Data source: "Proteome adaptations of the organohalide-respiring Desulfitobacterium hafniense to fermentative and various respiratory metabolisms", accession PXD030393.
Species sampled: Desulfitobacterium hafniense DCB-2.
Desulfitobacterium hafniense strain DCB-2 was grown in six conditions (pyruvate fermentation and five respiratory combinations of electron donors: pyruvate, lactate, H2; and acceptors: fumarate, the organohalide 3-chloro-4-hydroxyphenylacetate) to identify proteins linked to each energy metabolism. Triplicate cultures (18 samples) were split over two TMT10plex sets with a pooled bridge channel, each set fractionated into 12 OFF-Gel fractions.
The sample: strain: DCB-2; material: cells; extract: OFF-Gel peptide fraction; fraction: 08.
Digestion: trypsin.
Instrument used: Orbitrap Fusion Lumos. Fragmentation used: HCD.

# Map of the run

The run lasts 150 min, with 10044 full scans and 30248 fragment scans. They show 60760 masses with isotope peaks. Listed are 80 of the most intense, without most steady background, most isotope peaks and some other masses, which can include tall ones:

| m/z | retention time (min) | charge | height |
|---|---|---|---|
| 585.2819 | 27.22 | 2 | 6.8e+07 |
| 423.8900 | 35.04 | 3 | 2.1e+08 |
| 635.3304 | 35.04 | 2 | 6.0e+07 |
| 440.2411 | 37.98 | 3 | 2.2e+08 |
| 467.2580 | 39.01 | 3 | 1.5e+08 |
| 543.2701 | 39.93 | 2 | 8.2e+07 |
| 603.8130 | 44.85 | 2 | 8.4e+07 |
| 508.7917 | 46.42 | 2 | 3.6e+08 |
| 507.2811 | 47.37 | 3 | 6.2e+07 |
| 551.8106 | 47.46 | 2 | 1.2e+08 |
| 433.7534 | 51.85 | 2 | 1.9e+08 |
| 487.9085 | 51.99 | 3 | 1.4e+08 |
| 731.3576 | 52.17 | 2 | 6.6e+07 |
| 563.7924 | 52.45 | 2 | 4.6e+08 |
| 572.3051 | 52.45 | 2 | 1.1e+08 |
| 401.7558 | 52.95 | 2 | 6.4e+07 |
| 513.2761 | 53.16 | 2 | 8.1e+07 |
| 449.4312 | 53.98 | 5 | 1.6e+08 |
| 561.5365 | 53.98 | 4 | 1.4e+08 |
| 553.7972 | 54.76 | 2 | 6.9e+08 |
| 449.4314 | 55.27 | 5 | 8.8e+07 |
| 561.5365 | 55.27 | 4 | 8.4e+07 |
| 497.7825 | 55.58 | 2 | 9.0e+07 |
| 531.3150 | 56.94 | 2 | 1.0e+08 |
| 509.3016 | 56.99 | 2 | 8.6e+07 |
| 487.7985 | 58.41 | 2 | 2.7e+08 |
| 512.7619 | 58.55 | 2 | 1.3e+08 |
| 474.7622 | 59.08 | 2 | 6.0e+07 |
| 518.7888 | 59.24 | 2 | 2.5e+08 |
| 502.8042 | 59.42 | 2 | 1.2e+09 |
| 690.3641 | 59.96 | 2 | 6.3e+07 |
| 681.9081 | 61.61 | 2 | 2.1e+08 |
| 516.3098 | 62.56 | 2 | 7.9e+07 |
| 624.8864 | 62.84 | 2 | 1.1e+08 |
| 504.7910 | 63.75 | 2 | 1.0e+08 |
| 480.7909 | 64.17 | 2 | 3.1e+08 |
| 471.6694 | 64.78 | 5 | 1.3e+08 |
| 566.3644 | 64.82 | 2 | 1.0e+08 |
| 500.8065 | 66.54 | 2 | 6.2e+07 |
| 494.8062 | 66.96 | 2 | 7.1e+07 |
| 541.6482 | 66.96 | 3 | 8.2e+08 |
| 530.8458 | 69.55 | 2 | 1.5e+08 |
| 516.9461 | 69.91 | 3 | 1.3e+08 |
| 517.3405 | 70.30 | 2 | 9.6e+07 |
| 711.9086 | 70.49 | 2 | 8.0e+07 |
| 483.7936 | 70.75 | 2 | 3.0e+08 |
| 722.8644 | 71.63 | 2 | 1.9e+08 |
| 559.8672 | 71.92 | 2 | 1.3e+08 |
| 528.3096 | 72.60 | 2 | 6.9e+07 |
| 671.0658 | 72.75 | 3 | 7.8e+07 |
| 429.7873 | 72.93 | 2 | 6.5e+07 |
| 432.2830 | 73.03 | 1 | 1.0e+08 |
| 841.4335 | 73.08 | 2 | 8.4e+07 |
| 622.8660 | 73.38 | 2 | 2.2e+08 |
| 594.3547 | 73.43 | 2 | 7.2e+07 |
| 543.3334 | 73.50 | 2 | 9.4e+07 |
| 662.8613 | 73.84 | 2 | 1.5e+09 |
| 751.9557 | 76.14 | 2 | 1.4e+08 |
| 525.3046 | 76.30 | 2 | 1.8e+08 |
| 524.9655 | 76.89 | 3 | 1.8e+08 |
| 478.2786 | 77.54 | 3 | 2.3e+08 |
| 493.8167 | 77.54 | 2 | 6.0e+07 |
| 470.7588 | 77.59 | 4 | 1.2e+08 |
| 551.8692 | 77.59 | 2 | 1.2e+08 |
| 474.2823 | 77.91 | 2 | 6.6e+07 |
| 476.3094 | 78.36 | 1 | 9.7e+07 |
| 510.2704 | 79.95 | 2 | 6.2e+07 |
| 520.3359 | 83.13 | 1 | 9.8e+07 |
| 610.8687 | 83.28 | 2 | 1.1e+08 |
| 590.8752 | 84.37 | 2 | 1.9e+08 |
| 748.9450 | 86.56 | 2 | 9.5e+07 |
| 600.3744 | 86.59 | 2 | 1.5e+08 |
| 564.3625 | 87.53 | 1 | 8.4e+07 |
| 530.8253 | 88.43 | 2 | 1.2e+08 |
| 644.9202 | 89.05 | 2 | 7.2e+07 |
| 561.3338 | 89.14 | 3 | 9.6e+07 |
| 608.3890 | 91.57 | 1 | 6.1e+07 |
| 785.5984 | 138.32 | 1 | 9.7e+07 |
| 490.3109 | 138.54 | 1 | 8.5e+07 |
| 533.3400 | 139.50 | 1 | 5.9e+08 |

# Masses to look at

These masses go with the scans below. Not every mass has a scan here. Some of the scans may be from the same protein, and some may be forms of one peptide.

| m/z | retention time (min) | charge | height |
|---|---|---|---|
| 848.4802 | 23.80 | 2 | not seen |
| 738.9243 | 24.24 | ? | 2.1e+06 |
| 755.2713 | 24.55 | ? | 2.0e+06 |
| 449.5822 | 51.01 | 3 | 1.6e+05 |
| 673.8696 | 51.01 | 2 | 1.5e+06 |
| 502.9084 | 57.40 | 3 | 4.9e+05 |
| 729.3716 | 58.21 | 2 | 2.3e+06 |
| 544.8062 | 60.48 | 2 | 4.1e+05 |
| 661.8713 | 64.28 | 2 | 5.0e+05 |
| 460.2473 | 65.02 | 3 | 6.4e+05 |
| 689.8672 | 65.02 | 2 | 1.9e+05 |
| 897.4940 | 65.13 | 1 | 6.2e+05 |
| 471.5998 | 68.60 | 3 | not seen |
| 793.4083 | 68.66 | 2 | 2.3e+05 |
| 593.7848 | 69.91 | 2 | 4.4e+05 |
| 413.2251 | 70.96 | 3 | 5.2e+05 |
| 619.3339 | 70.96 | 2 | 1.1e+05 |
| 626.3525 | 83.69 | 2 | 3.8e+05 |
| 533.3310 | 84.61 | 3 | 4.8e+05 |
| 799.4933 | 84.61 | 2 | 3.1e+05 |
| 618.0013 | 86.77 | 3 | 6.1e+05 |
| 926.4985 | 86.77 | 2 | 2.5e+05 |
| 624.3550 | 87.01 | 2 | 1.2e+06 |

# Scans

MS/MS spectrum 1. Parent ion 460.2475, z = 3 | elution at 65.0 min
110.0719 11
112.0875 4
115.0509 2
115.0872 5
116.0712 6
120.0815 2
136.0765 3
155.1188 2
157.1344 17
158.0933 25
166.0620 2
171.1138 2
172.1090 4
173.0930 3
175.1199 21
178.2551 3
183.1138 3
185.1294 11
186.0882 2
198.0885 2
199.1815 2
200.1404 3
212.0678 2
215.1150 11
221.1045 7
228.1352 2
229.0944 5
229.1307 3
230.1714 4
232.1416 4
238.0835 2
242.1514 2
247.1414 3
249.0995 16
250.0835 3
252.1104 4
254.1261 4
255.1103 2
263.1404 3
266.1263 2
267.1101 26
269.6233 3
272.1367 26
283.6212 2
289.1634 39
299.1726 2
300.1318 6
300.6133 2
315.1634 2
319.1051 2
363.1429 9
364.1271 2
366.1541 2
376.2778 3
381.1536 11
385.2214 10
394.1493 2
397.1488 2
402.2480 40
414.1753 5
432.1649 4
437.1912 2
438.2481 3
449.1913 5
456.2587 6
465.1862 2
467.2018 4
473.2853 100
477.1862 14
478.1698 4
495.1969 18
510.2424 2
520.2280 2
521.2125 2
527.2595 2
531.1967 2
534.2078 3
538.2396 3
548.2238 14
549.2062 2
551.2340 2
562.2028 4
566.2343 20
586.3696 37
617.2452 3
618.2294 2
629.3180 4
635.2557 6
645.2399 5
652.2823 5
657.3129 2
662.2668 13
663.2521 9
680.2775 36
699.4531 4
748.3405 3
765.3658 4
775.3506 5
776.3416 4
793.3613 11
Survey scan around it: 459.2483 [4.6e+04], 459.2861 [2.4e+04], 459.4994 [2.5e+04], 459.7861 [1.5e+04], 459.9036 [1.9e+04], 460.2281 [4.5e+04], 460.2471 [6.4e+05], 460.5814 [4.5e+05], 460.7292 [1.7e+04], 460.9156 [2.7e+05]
Peaks accounted for: 175.1199 y1 +R | 232.1416 y2 +G | 289.1634 y3 +G | 402.2480 y4 +L | 473.2853 y5 +A | 586.3696 y6 +L | 699.4531 y7 +I | 267.1101 b2 +EH | 381.1536 b3 +N | 495.1969 b4 +N | 566.2343 b5 +A | 283.6212 b5²⁺ | 680.2775 b6 +N | 793.3613 b7 +I | 158.0933 y1-NH3 | 215.1150 y2-NH3 | 272.1367 y3-NH3 | 385.2214 y4-NH3 | 456.2587 y5-NH3 | 249.0995 b2-H2O | 363.1429 b3-H2O | 364.1271 b3-NH3 | 477.1862 b4-H2O | 478.1698 b4-NH3 | 548.2238 b5-H2O | 549.2062 b5-NH3 | 662.2668 b6-H2O | 663.2521 b6-NH3 | 775.3506 b7-H2O | 776.3416 b7-NH3 | 467.2018 a4 | 538.2396 a5 | 652.2823 a6 | 765.3658 a7 | 115.0509 internal GG | 157.1344 internal LA-CO | 171.1138 internal LG | 185.1294 internal LA | 186.0882 internal NA | 200.1404 internal NI-CO | 228.1352 internal NI | 229.0944 internal NN | 242.1514 internal ALG | 252.1104 internal HN | 299.1726 internal ANI | 300.1318 internal NNA | 366.1541 internal HNN | 414.1753 internal NNAN | 437.1912 internal HNNA | 110.0719 imm H | 112.0875 imm R-NH3
Leading candidate: EHNNANILALGGR - 0.99

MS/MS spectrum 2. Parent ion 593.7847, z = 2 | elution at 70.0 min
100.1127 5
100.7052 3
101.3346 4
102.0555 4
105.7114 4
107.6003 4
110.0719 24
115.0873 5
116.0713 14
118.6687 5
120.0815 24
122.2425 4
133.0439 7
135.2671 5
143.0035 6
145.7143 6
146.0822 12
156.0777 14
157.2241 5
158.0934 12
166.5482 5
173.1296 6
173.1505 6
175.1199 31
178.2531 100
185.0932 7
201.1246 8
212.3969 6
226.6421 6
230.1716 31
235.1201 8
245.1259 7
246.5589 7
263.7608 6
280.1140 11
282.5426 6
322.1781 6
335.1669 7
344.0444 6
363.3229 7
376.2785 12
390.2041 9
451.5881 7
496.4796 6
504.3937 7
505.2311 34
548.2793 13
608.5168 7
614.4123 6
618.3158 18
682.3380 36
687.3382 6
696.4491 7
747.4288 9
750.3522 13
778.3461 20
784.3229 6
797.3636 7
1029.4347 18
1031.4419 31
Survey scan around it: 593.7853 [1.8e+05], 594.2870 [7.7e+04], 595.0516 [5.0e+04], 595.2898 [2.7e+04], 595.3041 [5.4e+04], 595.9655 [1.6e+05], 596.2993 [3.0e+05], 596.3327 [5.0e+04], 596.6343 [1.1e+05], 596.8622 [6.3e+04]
Peaks accounted for: 175.1199 y1 +R | 682.3380 y5 | 797.3636 y6 +D | 390.2041 b1 +(+229.16)-C(+57.02) | 505.2311 b2 +D | 618.3158 b3 +L | 778.3461 b4 +C(+57.02) | 158.0934 y1-NH3 | 245.1259 y2-NH3 | 750.3522 a4 | 120.0815 imm F | 133.0439 imm C(cam) | 230.1716 intact tag
Leading candidate: (+229.16)-C(+57.02)DLC(+57.02)FSR - 0.95

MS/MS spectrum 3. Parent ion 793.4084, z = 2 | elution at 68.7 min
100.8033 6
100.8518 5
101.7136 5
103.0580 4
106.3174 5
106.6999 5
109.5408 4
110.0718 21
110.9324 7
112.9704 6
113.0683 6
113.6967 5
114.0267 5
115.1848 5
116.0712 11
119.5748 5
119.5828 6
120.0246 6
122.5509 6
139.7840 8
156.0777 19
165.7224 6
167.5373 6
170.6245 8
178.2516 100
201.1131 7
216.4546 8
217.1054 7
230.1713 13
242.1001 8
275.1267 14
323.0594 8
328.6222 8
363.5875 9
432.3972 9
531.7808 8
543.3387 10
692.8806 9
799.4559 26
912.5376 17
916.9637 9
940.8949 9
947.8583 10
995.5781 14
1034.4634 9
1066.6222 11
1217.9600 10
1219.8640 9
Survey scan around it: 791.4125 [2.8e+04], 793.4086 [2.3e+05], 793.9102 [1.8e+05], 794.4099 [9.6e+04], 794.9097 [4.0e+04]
Peaks accounted for: 156.0777 y1 +H | 543.3387 b3 +(+229.16)-LAE | 799.4559 b6 +AGQ | 912.5376 b7 +I | 275.1267 y2-H2O | 995.5781 b8-CH4SO | 110.0718 imm H | 230.1713 intact tag
Leading candidate: (+229.16)-LAEAGQIM(+15.99)AYHH - 0.60

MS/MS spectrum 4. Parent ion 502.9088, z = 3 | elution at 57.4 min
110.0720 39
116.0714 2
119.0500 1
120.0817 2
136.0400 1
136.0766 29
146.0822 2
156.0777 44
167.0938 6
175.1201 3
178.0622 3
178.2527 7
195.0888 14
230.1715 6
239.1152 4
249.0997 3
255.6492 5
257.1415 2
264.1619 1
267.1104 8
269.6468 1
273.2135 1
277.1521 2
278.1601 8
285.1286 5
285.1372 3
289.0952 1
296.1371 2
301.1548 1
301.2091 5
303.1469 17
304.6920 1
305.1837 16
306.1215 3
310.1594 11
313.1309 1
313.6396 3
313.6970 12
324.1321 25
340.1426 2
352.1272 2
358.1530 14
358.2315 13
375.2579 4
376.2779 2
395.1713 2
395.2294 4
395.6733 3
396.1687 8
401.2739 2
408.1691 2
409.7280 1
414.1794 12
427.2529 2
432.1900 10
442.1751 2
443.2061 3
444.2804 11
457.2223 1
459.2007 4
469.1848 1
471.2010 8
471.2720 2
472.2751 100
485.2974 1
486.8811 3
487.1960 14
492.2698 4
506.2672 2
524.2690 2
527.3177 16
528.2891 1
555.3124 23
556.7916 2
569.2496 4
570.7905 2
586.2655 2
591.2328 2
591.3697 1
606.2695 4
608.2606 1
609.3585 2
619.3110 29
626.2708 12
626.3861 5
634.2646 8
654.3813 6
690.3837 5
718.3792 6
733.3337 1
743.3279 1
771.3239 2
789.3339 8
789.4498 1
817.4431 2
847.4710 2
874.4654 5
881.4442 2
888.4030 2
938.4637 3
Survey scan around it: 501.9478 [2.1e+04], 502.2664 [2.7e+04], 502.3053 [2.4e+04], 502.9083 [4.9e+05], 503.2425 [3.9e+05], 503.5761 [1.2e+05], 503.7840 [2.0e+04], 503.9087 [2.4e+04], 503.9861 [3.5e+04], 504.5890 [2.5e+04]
Peaks accounted for: 156.0777 y1 +H | 303.1469 y2 +F | 432.1900 y3 +E | 569.2496 y4 +H | 285.1286 y4²⁺ | 626.2708 y5 +G | 313.6396 y5²⁺ | 789.3339 y6 +Y | 395.1713 y6²⁺ | 888.4030 y7 +V | 301.2091 b1 +(+229.16)-A | 358.2315 b2 +G | 472.2751 b3 +N | 619.3110 b4 +M(+15.99) | 718.3792 b5 +V | 881.4442 b6 +Y | 938.4637 b7 +G | 285.1372 y2-H2O | 414.1794 y3-H2O | 608.2606 y5-H2O | 771.3239 y6-H2O | 555.3124 b4-CH4SO | 654.3813 b5-CH4SO | 817.4431 b6-CH4SO | 874.4654 b7-CH4SO | 273.2135 a1 | 444.2804 a3 | 690.3837 a5 | 167.0938 internal GH-CO | 195.0888 internal GH | 239.1152 internal HE-CO | 249.0997 internal HE-H2O | 267.1104 internal HE | 306.1215 internal GHE-H2O | 324.1321 internal GHE | 358.1530 internal YGH | 457.2223 internal VYGH | 471.2010 internal GHEF | 487.1960 internal YGHE | 110.0720 imm H | 120.0817 imm F | 136.0766 imm Y | 230.1715 intact tag
Leading candidate: (+229.16)-AGNM(+15.99)VYGHEFH - 0.99

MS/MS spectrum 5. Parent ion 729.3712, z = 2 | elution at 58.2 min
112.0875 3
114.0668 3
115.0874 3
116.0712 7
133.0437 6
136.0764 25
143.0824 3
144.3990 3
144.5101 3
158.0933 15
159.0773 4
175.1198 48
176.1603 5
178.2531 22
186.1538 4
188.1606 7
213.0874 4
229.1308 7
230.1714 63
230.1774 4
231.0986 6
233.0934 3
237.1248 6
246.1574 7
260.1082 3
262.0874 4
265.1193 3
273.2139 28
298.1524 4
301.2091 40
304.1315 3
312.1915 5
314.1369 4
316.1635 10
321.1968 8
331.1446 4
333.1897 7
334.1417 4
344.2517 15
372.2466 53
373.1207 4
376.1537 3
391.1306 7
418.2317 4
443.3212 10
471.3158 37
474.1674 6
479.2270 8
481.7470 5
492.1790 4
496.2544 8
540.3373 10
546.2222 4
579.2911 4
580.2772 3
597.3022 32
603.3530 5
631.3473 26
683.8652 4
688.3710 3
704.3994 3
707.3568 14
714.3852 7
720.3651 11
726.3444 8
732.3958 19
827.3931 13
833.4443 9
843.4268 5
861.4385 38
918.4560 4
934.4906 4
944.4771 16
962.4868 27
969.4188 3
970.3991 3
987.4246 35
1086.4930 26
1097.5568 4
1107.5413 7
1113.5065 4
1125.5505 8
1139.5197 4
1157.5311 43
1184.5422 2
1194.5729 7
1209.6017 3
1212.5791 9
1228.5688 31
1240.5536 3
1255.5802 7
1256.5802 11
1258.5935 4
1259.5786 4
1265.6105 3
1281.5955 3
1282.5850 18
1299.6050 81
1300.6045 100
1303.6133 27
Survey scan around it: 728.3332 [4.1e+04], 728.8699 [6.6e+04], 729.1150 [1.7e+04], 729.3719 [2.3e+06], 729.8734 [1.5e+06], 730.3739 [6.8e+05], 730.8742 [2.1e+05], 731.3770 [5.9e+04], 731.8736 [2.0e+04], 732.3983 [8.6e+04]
Peaks accounted for: 175.1198 y1 +R | 246.1574 y2 +A | 333.1897 y3 +S | 496.2544 y4 +Y | 597.3022 y5 +T | 726.3444 y6 +E | 827.3931 y7 +T | 987.4246 y8 +C(+57.02) | 1086.4930 y9 +V | 1157.5311 y10 +A | 301.2091 b1 +(+229.16)-A | 372.2466 b2 +A | 471.3158 b3 +V | 631.3473 b4 +C(+57.02) | 732.3958 b5 +T | 861.4385 b6 +E | 962.4868 b7 +T | 1125.5505 b8 +Y | 1212.5791 b9 +S | 158.0933 y1-NH3 | 229.1308 y2-NH3 | 316.1635 y3-NH3 | 479.2270 y4-NH3 | 579.2911 y5-H2O | 580.2772 y5-NH3 | 969.4188 y8-H2O | 970.3991 y8-NH3 | 1139.5197 y10-H2O | 714.3852 b5-H2O | 843.4268 b6-H2O | 944.4771 b7-H2O | 1107.5413 b8-H2O | 1194.5729 b9-H2O | 1265.6105 b10-H2O | 273.2139 a1 | 344.2517 a2 | 443.3212 a3 | 603.3530 a4 | 704.3994 a5 | 833.4443 a6 | 934.4906 a7 | 1097.5568 a8 | 720.3651 parent-H2O²⁺ | 159.0773 internal SA | 213.0874 internal TE-H2O | 231.0986 internal TE | 237.1248 internal TY-CO | 260.1082 internal VC(+57.02) | 262.0874 internal C(+57.02)T | 265.1193 internal TY | 331.1446 internal AVC(+57.02) | 373.1207 internal C(+57.02)TE-H2O | 391.1306 internal C(+57.02)TE | 492.1790 internal C(+57.02)TET | 112.0875 imm R-NH3 | 133.0437 imm C(cam) | 136.0764 imm Y | 230.1714 intact tag
Leading candidate: (+229.16)-AAVC(+57.02)TETYSAR - 0.99

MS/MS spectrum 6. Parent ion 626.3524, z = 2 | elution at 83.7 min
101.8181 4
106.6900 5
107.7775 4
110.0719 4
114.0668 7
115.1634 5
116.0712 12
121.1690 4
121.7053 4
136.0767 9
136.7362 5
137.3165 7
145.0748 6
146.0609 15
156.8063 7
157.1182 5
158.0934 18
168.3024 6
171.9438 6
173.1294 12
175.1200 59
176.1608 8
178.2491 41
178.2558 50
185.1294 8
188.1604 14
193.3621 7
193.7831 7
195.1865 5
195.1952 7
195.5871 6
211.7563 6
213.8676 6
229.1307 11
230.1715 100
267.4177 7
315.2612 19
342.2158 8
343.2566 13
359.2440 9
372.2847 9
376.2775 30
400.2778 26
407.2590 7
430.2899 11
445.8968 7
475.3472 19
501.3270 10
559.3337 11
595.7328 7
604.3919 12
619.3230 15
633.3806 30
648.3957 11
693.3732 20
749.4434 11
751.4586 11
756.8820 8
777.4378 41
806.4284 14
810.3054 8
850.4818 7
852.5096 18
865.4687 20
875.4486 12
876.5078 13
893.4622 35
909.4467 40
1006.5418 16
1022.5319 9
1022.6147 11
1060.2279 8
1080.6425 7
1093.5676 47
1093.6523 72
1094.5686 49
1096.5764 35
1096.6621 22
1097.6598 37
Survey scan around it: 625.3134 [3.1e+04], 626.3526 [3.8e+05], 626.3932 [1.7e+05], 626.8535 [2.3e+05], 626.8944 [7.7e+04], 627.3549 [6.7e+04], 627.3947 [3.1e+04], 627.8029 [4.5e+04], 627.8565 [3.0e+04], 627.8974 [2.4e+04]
Peaks accounted for: 175.1200 y1 +R | 359.2440 y3 +LA | 693.3732 y6 +GW(+3.99)S | 909.4467 y8 +SE | 343.2566 b1 +(+229.16)-L | 430.2899 b2 +S | 559.3337 b3 +E | 806.4284 b5 +GW(+3.99) | 893.4622 b6 +S | 1006.5418 b7 +L | 158.0934 y1-NH3 | 229.1307 y2-NH3 | 342.2158 y3-NH3 | 619.3230 y5-NH3 | 875.4486 b6-H2O | 315.2612 a1 | 865.4687 a6 | 230.1715 intact tag
Leading candidate: (+229.16)-LSEGW(+3.99)SLAR - 0.90

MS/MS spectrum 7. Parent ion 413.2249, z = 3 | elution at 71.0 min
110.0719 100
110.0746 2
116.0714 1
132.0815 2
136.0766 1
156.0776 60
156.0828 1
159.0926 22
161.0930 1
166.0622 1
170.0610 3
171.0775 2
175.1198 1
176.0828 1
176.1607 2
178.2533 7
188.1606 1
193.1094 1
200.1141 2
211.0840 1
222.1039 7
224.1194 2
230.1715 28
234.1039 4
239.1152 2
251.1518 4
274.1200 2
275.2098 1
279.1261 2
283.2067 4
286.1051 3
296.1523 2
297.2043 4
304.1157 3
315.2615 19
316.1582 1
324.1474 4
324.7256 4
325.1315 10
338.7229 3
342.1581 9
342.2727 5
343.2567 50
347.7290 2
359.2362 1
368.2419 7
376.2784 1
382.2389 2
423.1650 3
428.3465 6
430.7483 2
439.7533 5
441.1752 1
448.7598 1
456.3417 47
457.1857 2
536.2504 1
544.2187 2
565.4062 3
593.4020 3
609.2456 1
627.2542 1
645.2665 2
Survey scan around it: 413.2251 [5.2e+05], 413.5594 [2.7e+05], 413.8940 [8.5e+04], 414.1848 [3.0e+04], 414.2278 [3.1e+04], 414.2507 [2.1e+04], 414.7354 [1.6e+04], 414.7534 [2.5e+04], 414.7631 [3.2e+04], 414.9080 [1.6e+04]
Peaks accounted for: 156.0776 y1 +H | 342.1581 y2 +W | 457.1857 y3 +D | 544.2187 y4 +S | 645.2665 y5 +T | 343.2567 b1 +(+229.16)-I | 456.3417 b2 +L | 593.4020 b3 +H | 297.2043 b3²⁺ | 347.7290 b4²⁺ +T | 448.7598 b6²⁺ +SD | 324.1474 y2-H2O | 627.2542 y5-H2O | 338.7229 b4-H2O²⁺ | 382.2389 b5-H2O²⁺ | 439.7533 b6-H2O²⁺ | 315.2615 a1 | 428.3465 a2 | 565.4062 a3 | 239.1152 internal HT | 251.1518 internal LH | 286.1051 internal TSD-H2O | 304.1157 internal TSD | 441.1752 internal HTSD | 110.0719 imm H | 159.0926 imm W | 230.1715 intact tag
Leading candidate: (+229.16)-ILHTSDWH - 0.99

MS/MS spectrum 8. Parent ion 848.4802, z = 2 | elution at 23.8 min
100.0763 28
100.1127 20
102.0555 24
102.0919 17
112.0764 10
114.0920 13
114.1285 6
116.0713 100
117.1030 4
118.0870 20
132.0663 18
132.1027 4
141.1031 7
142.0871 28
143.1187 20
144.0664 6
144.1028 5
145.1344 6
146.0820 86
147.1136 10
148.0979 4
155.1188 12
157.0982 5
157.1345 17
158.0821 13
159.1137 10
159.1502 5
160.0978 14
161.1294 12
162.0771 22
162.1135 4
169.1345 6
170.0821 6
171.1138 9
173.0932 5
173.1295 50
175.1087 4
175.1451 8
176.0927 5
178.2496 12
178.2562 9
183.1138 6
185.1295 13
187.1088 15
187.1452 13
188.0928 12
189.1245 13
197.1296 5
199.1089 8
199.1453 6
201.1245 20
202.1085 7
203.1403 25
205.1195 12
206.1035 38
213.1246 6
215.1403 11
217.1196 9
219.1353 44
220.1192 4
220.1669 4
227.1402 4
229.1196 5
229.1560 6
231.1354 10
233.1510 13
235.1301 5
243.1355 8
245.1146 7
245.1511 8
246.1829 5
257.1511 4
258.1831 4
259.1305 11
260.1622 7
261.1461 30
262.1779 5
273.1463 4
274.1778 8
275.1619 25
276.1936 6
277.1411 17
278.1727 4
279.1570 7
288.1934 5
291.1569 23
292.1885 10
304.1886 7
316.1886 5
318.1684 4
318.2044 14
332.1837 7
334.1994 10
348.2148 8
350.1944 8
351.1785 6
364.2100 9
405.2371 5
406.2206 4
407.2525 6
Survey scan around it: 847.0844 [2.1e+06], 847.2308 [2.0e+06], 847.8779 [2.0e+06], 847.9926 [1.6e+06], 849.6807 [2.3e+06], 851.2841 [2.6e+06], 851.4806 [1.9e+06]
Peaks accounted for: no ion series assigned
Leading candidate: unassigned

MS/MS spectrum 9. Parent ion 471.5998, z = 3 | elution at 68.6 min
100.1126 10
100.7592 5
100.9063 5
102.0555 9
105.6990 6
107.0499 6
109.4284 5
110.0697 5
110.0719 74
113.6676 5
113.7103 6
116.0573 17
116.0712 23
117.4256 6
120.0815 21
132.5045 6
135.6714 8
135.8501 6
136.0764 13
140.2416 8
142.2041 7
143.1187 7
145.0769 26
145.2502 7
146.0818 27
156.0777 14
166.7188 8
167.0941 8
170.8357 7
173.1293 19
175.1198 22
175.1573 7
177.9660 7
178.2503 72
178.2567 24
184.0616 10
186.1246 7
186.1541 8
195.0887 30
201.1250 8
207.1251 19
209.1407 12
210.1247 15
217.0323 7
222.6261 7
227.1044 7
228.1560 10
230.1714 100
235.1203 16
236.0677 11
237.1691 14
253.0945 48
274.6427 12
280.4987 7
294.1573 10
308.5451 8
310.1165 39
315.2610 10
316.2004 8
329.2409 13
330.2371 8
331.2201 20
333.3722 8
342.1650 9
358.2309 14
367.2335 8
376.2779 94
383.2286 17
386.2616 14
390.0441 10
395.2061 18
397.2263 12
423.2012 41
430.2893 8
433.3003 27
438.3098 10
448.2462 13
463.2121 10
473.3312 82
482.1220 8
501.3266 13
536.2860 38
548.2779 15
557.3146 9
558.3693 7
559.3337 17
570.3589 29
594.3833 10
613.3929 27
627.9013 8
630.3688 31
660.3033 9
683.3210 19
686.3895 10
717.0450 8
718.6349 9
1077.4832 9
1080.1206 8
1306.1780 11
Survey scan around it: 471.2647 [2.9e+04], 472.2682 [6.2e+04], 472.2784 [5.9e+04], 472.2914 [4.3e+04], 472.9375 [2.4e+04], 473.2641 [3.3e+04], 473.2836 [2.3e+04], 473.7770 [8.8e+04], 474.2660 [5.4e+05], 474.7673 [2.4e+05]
Peaks accounted for: 376.2779 y1 +K(+229.16) | 473.3312 y2 +P | 237.1691 y2²⁺ | 316.2004 y4²⁺ +GT | 253.0945 b2 +DH | 310.1165 b3 +G | 423.2012 b4 +I | 536.2860 b5 +I | 683.3210 b6 +M(+15.99) | 342.1650 b6²⁺ | 613.3929 y4-H2O | 395.2061 a4 | 110.0719 imm H | 230.1714 intact tag
Leading candidate: DHGIIM(+15.99)VGTPK(+229.16) - 0.99

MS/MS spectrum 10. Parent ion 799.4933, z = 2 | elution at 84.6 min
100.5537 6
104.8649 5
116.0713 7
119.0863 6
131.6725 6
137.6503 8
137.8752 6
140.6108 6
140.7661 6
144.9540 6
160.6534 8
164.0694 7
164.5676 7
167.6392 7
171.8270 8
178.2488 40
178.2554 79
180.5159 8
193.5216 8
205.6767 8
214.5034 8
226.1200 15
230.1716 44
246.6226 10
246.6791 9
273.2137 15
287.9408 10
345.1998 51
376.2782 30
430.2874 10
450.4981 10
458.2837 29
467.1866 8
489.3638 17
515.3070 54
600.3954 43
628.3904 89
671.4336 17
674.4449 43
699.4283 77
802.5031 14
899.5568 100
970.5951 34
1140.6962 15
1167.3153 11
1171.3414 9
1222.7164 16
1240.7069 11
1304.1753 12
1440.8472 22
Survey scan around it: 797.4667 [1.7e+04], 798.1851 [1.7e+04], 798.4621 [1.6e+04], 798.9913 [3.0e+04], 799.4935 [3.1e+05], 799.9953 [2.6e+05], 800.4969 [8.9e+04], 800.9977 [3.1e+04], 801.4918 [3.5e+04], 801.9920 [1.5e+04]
Peaks accounted for: 376.2782 y1 +K(+229.16) | 489.3638 y2 +L | 674.4449 y4 +GQ | 802.5031 y5 +Q | 899.5568 y6 +P | 970.5951 y7 +A | 1140.6962 y9 +GL | 345.1998 b1 +(+229.16)-D | 458.2837 b2 +I | 515.3070 b3 +G | 628.3904 b4 +L | 699.4283 b5 +A | 1222.7164 b10 | 600.3954 y3-NH3 | 430.2874 a2 | 671.4336 a5 | 226.1200 internal PQ | 230.1716 intact tag
Leading candidate: (+229.16)-DIGLAPQGQLK(+229.16) - 0.99

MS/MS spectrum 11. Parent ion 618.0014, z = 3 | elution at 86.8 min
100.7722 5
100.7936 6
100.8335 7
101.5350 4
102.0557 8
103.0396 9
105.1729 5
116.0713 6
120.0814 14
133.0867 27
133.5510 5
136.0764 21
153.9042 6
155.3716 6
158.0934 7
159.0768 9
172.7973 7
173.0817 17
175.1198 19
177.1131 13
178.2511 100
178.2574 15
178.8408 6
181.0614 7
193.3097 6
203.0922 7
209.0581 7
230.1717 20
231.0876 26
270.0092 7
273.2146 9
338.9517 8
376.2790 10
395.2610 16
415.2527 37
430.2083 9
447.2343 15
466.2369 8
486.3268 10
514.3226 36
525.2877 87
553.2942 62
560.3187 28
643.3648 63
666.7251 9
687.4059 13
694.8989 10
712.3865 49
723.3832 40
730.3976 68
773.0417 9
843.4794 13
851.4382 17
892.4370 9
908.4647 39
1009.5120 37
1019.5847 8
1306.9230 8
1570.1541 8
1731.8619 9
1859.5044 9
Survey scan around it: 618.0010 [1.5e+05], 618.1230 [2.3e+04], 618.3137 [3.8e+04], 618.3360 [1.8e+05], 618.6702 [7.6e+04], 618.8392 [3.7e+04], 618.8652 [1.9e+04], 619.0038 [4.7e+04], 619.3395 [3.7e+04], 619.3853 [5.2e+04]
Peaks accounted for: 175.1198 y1 +R | 447.2343 y4 +NGT | 560.3187 y5 +L | 723.3832 y6 +Y | 851.4382 y7 +Q | 908.4647 y8 +G | 1009.5120 y9 +T | 415.2527 b2 +(+229.16)-AN | 514.3226 b3 +V | 643.3648 b4 +E | 730.3976 b5 +S | 843.4794 b6 +I | 158.0934 y1-NH3 | 430.2083 y4-NH3 | 553.2942 y10-NH3²⁺ | 712.3865 b5-H2O | 273.2146 a1 | 486.3268 a3 | 159.0768 internal TG | 102.0557 imm E | 136.0764 imm Y | 230.1717 intact tag
Leading candidate: (+229.16)-ANVESITGQYLNGTR - 0.99

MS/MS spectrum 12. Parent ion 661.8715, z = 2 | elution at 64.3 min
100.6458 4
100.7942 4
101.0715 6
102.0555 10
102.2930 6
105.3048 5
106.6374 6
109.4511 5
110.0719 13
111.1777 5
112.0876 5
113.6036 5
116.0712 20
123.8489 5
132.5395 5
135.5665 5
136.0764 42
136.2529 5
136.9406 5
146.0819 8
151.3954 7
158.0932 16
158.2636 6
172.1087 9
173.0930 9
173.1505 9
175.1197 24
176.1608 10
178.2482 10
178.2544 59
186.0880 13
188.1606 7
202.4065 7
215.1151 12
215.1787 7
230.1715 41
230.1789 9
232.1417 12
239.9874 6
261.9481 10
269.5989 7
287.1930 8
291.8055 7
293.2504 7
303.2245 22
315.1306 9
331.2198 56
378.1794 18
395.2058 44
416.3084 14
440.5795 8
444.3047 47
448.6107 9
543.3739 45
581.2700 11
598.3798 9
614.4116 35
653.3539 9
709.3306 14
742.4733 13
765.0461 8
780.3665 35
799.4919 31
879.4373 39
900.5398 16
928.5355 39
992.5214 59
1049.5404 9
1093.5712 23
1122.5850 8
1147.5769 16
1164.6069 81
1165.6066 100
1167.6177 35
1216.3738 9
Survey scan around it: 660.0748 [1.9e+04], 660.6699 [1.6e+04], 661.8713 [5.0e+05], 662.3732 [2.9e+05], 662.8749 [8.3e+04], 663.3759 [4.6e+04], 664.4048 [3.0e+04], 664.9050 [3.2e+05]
Peaks accounted for: 175.1197 y1 +R | 232.1417 y2 +G | 395.2058 y3 +Y | 581.2700 y5 +GE | 709.3306 y6 +Q | 780.3665 y7 +A | 879.4373 y8 +V | 992.5214 y9 +I | 331.2198 b1 +(+229.16)-T | 444.3047 b2 +I | 543.3739 b3 +V | 614.4116 b4 +A | 742.4733 b5 +Q | 799.4919 b6 +G | 928.5355 b7 +E | 158.0932 y1-NH3 | 215.1151 y2-NH3 | 378.1794 y3-NH3 | 303.2245 a1 | 416.3084 a2 | 900.5398 a7 | 653.3539 parent-NH3²⁺ | 186.0880 internal QG | 315.1306 internal QGE | 101.0715 imm Q | 102.0555 imm E | 112.0876 imm R-NH3 | 136.0764 imm Y | 230.1715 intact tag
Leading candidate: (+229.16)-TIVAQGEYGR - 0.99

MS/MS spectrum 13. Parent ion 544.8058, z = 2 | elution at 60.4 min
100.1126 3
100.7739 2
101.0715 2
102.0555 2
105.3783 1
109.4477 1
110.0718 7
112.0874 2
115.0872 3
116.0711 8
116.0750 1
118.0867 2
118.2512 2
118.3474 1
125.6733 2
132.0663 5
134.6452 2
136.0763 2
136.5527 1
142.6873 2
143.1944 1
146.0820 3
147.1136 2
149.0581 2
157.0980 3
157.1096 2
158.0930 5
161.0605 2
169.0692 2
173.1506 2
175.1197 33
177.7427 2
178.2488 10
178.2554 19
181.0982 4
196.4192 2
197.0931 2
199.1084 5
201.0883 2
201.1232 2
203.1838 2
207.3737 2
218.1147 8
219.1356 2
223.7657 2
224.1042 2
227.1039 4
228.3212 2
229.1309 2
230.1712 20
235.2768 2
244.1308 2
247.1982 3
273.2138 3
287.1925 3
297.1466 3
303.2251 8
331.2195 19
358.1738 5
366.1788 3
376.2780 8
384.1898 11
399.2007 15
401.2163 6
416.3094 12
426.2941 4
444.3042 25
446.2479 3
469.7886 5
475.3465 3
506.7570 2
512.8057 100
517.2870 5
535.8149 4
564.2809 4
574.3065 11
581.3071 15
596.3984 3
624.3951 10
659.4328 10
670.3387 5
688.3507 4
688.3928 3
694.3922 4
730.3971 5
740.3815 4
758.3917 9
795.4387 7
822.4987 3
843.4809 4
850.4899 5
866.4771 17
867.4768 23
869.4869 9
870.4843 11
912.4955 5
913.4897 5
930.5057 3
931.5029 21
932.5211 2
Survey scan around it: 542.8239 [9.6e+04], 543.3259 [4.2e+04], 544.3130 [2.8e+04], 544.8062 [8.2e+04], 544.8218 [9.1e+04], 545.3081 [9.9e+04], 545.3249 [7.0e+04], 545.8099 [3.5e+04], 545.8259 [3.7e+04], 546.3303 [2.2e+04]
Peaks accounted for: 175.1197 y1 +R | 401.2163 y3 +PE | 758.3917 y6 +IPM(+15.99) | 331.2195 b1 +(+229.16)-T | 444.3042 b2 +I | 688.3928 b4 +PM(+15.99) | 157.1096 y1-H2O | 158.0930 y1-NH3 | 384.1898 y3-NH3 | 581.3071 y5-CH4SO | 694.3922 y6-CH4SO | 740.3815 y6-H2O | 426.2941 b2-H2O | 624.3951 b4-CH4SO | 850.4899 b6-CH4SO | 303.2251 a1 | 416.3094 a2 | 512.8057 parent-CH4SO²⁺ | 102.0555 imm E | 112.0874 imm R-NH3 | 230.1712 intact tag
Leading candidate: (+229.16)-TIPM(+15.99)PER - 0.80

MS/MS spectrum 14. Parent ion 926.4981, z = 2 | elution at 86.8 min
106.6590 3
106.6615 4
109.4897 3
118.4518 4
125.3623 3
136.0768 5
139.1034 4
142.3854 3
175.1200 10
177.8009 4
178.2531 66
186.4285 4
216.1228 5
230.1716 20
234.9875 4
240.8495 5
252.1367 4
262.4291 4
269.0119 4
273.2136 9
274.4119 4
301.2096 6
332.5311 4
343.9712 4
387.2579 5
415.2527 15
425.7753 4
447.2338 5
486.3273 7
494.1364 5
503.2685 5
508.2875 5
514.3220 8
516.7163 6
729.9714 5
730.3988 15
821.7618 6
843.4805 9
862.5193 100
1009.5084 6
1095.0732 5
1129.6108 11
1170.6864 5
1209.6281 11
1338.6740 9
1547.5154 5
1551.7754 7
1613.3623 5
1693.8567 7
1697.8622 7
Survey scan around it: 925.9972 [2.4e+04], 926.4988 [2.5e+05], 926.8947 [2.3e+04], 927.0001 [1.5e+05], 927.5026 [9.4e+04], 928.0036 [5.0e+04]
The same neutral mass as scan 11, at another charge and at about the same time. The peaks in common include scan 11's b2, b3, b5, b6, y1, y4 and y9.
Peaks accounted for: 175.1200 y1 +R | 447.2338 y4 +NGT | 1009.5084 y9 | 1209.6281 y11 +SI | 1338.6740 y12 +E | 1551.7754 y14 +NV | 301.2096 b1 +(+229.16)-A | 415.2527 b2 +N | 514.3220 b3 +V | 730.3988 b5 +ES | 843.4805 b6 +I | 1129.6108 b9 +TGQ | 273.2136 a1 | 387.2579 a2 | 486.3273 a3 | 136.0768 imm Y | 230.1716 intact tag
Leading candidate: (+229.16)-ANVESITGQYLNGTR - 0.99

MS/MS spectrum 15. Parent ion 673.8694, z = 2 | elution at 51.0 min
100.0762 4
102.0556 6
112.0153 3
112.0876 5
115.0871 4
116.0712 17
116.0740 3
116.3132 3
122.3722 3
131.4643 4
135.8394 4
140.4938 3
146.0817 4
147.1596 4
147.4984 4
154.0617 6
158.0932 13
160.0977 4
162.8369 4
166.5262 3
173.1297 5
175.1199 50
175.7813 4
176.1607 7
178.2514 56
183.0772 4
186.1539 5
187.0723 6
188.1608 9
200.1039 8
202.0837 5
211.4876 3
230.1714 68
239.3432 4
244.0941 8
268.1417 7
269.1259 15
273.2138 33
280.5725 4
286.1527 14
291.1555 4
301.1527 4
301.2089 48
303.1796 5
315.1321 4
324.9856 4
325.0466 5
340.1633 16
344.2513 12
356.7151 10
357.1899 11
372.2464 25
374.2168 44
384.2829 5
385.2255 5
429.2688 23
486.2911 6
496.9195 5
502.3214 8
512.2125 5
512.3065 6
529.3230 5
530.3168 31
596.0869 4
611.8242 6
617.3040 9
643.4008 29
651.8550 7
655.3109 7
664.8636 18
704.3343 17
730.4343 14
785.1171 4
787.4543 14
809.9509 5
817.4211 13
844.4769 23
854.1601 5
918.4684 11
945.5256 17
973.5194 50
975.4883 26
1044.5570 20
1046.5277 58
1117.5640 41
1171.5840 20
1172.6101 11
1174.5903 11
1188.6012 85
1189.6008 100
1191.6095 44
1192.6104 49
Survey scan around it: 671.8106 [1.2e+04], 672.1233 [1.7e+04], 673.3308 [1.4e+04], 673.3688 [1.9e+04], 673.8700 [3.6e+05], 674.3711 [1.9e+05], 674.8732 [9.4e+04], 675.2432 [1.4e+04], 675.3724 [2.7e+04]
Peaks accounted for: 175.1199 y1 +R | 303.1796 y2 +Q | 374.2168 y3 +A | 617.3040 y6 +GGE | 704.3343 y7 +S | 817.4211 y8 +L | 918.4684 y9 +T | 975.4883 y10 +G | 1046.5277 y11 +A | 301.2089 b1 +(+229.16)-A | 372.2464 b2 +A | 429.2688 b3 +G | 530.3168 b4 +T | 643.4008 b5 +L | 730.4343 b6 +S | 787.4543 b7 +G | 844.4769 b8 +G | 973.5194 b9 +E | 1044.5570 b10 +A | 1172.6101 b11 +Q | 158.0932 y1-NH3 | 286.1527 y2-NH3 | 357.1899 y3-NH3 | 512.3065 b4-H2O | 273.2138 a1 | 344.2513 a2 | 502.3214 a4 | 945.5256 a9 | 664.8636 parent-H2O²⁺ | 187.0723 internal GE | 200.1039 internal AQ | 202.0837 internal SGG | 244.0941 internal GGE | 315.1321 internal GGEA | 102.0556 imm E | 112.0876 imm R-NH3 | 230.1714 intact tag
Leading candidate: (+229.16)-AAGTLSGGEAQR - 0.99

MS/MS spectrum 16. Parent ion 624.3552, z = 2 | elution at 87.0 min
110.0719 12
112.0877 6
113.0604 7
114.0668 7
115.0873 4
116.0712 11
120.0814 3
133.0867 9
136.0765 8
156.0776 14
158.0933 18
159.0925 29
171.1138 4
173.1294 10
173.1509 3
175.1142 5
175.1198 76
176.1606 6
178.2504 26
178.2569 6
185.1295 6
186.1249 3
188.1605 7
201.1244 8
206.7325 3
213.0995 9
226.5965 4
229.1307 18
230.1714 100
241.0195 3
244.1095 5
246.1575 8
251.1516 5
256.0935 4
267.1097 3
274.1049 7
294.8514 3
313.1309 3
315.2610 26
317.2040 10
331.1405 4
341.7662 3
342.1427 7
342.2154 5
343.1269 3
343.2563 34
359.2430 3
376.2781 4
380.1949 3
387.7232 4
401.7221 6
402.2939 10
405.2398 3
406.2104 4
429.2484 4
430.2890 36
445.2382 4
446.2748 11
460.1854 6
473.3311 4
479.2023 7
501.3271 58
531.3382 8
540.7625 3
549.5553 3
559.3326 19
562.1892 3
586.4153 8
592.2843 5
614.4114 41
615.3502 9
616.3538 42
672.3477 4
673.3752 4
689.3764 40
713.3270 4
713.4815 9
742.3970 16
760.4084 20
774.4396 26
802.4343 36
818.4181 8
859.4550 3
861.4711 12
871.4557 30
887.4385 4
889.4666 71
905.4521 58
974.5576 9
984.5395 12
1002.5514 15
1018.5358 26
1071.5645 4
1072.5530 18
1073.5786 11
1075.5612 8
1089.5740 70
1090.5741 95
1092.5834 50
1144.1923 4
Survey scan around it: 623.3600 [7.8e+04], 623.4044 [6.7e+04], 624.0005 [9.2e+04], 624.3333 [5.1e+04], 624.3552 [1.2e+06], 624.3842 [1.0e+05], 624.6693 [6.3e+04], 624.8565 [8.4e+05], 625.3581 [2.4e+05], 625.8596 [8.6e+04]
Relative to scan 6, the neutral mass is about 3.99 Da lighter. Recurring here: that scan's b1, b2, b3, y1 and y3. Shifted by that mass: that scan's b5 to 802.4343, b6 to 889.4666, b7 to 1002.5514, y6 to 689.3764, y8 to 905.4521.
Peaks accounted for: 175.1198 y1 +R | 246.1575 y2 +A | 359.2430 y3 +L | 446.2748 y4 +S | 689.3764 y6 +GW | 818.4181 y7 +E | 905.4521 y8 +S | 343.2563 b1 +(+229.16)-L | 430.2890 b2 +S | 559.3326 b3 +E | 616.3538 b4 +G | 802.4343 b5 +W | 889.4666 b6 +S | 1002.5514 b7 +L | 158.0933 y1-NH3 | 229.1307 y2-NH3 | 342.2154 y3-NH3 | 429.2484 y4-NH3 | 672.3477 y6-NH3 | 887.4385 y8-H2O | 871.4557 b6-H2O | 984.5395 b7-H2O | 315.2610 a1 | 402.2939 a2 | 531.3382 a3 | 774.4396 a5 | 861.4711 a6 | 974.5576 a7 | 615.3502 parent-H2O²⁺ | 173.1294 internal SL-CO | 185.1295 internal LA | 201.1244 internal SL | 244.1095 internal GW | 256.0935 internal SEG-H2O | 274.1049 internal SEG | 313.1309 internal GWS-H2O | 331.1405 internal GWS | 460.1854 internal SEGW | 112.0877 imm R-NH3 | 159.0925 imm W | 230.1714 intact tag
Leading candidate: (+229.16)-LSEGWSLAR - 0.99

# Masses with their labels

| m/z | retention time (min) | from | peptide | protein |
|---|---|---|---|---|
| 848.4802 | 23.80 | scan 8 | unknown | - |
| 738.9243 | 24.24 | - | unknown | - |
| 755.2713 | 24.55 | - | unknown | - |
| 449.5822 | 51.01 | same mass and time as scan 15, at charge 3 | (+229.16)-AAGTLSGGEAQR | uvrA |
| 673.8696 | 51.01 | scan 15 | (+229.16)-AAGTLSGGEAQR | uvrA |
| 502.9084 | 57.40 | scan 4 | (+229.16)-AGNM(+15.99)VYGHEFH | cbiA |
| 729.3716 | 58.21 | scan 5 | (+229.16)-AAVC(+57.02)TETYSAR | Sugar-phosphate isomerase, RpiB/LacA/LacB family (B8FZ71) |
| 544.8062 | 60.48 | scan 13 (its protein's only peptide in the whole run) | (+229.16)-TIPM(+15.99)PER (uncertain) | Polar amino acid ABC transporter, inner membrane subunit (B8FT94), if the peptide is right (rests on one peptide) |
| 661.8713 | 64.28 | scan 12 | (+229.16)-TIVAQGEYGR | sbcD |
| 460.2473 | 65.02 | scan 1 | EHNNANILALGGR | Sugar-phosphate isomerase, RpiB/LacA/LacB family (B8FZ71) |
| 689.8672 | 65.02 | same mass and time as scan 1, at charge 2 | EHNNANILALGGR | Sugar-phosphate isomerase, RpiB/LacA/LacB family (B8FZ71) |
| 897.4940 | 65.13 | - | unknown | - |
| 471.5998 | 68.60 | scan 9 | DHGIIM(+15.99)VGTPK(+229.16) | sbcD |
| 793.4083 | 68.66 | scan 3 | (+229.16)-LAEAGQIM(+15.99)AYHH (uncertain) | Glucose-1-phosphate cytidylyltransferase (B8FTV2), if the peptide is right |
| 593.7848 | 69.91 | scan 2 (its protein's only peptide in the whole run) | (+229.16)-C(+57.02)DLC(+57.02)FSR | 4Fe-4S ferredoxin iron-sulfur binding domain protein (B8FRP7) (rests on one peptide) |
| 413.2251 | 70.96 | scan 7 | (+229.16)-ILHTSDWH | sbcD |
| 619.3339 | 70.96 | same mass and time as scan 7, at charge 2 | (+229.16)-ILHTSDWH | sbcD |
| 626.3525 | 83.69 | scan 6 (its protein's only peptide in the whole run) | (+229.16)-LSEGW(+3.99)SLAR | nusB (rests on one peptide) |
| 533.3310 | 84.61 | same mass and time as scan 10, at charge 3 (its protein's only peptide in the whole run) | (+229.16)-DIGLAPQGQLK(+229.16) | ahcY (rests on one peptide) |
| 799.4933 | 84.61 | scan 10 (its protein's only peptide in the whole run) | (+229.16)-DIGLAPQGQLK(+229.16) | ahcY (rests on one peptide) |
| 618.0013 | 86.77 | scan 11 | (+229.16)-ANVESITGQYLNGTR | uvrA |
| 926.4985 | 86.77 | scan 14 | (+229.16)-ANVESITGQYLNGTR | uvrA |
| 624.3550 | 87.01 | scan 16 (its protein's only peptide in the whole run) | (+229.16)-LSEGWSLAR | nusB (rests on one peptide) |

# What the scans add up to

- Scans 1 and 5: 2 peptides of Sugar-phosphate isomerase, RpiB/LacA/LacB family (Dhaf_4828, B8FZ71). These scans cover residues 83-93 and 97-109 of its 149 residues.
- Scans 7, 9 and 12: 3 peptides of Nuclease SbcCD subunit D (sbcD, B8FW37). These scans cover residues 3-10 and 100-120 of its 409 residues.
- Scans 11, 14 and 15: 2 peptides of UvrABC system protein A (uvrA, B8FYX7). These scans cover residues 483-494 and 582-596 of its 940 residues.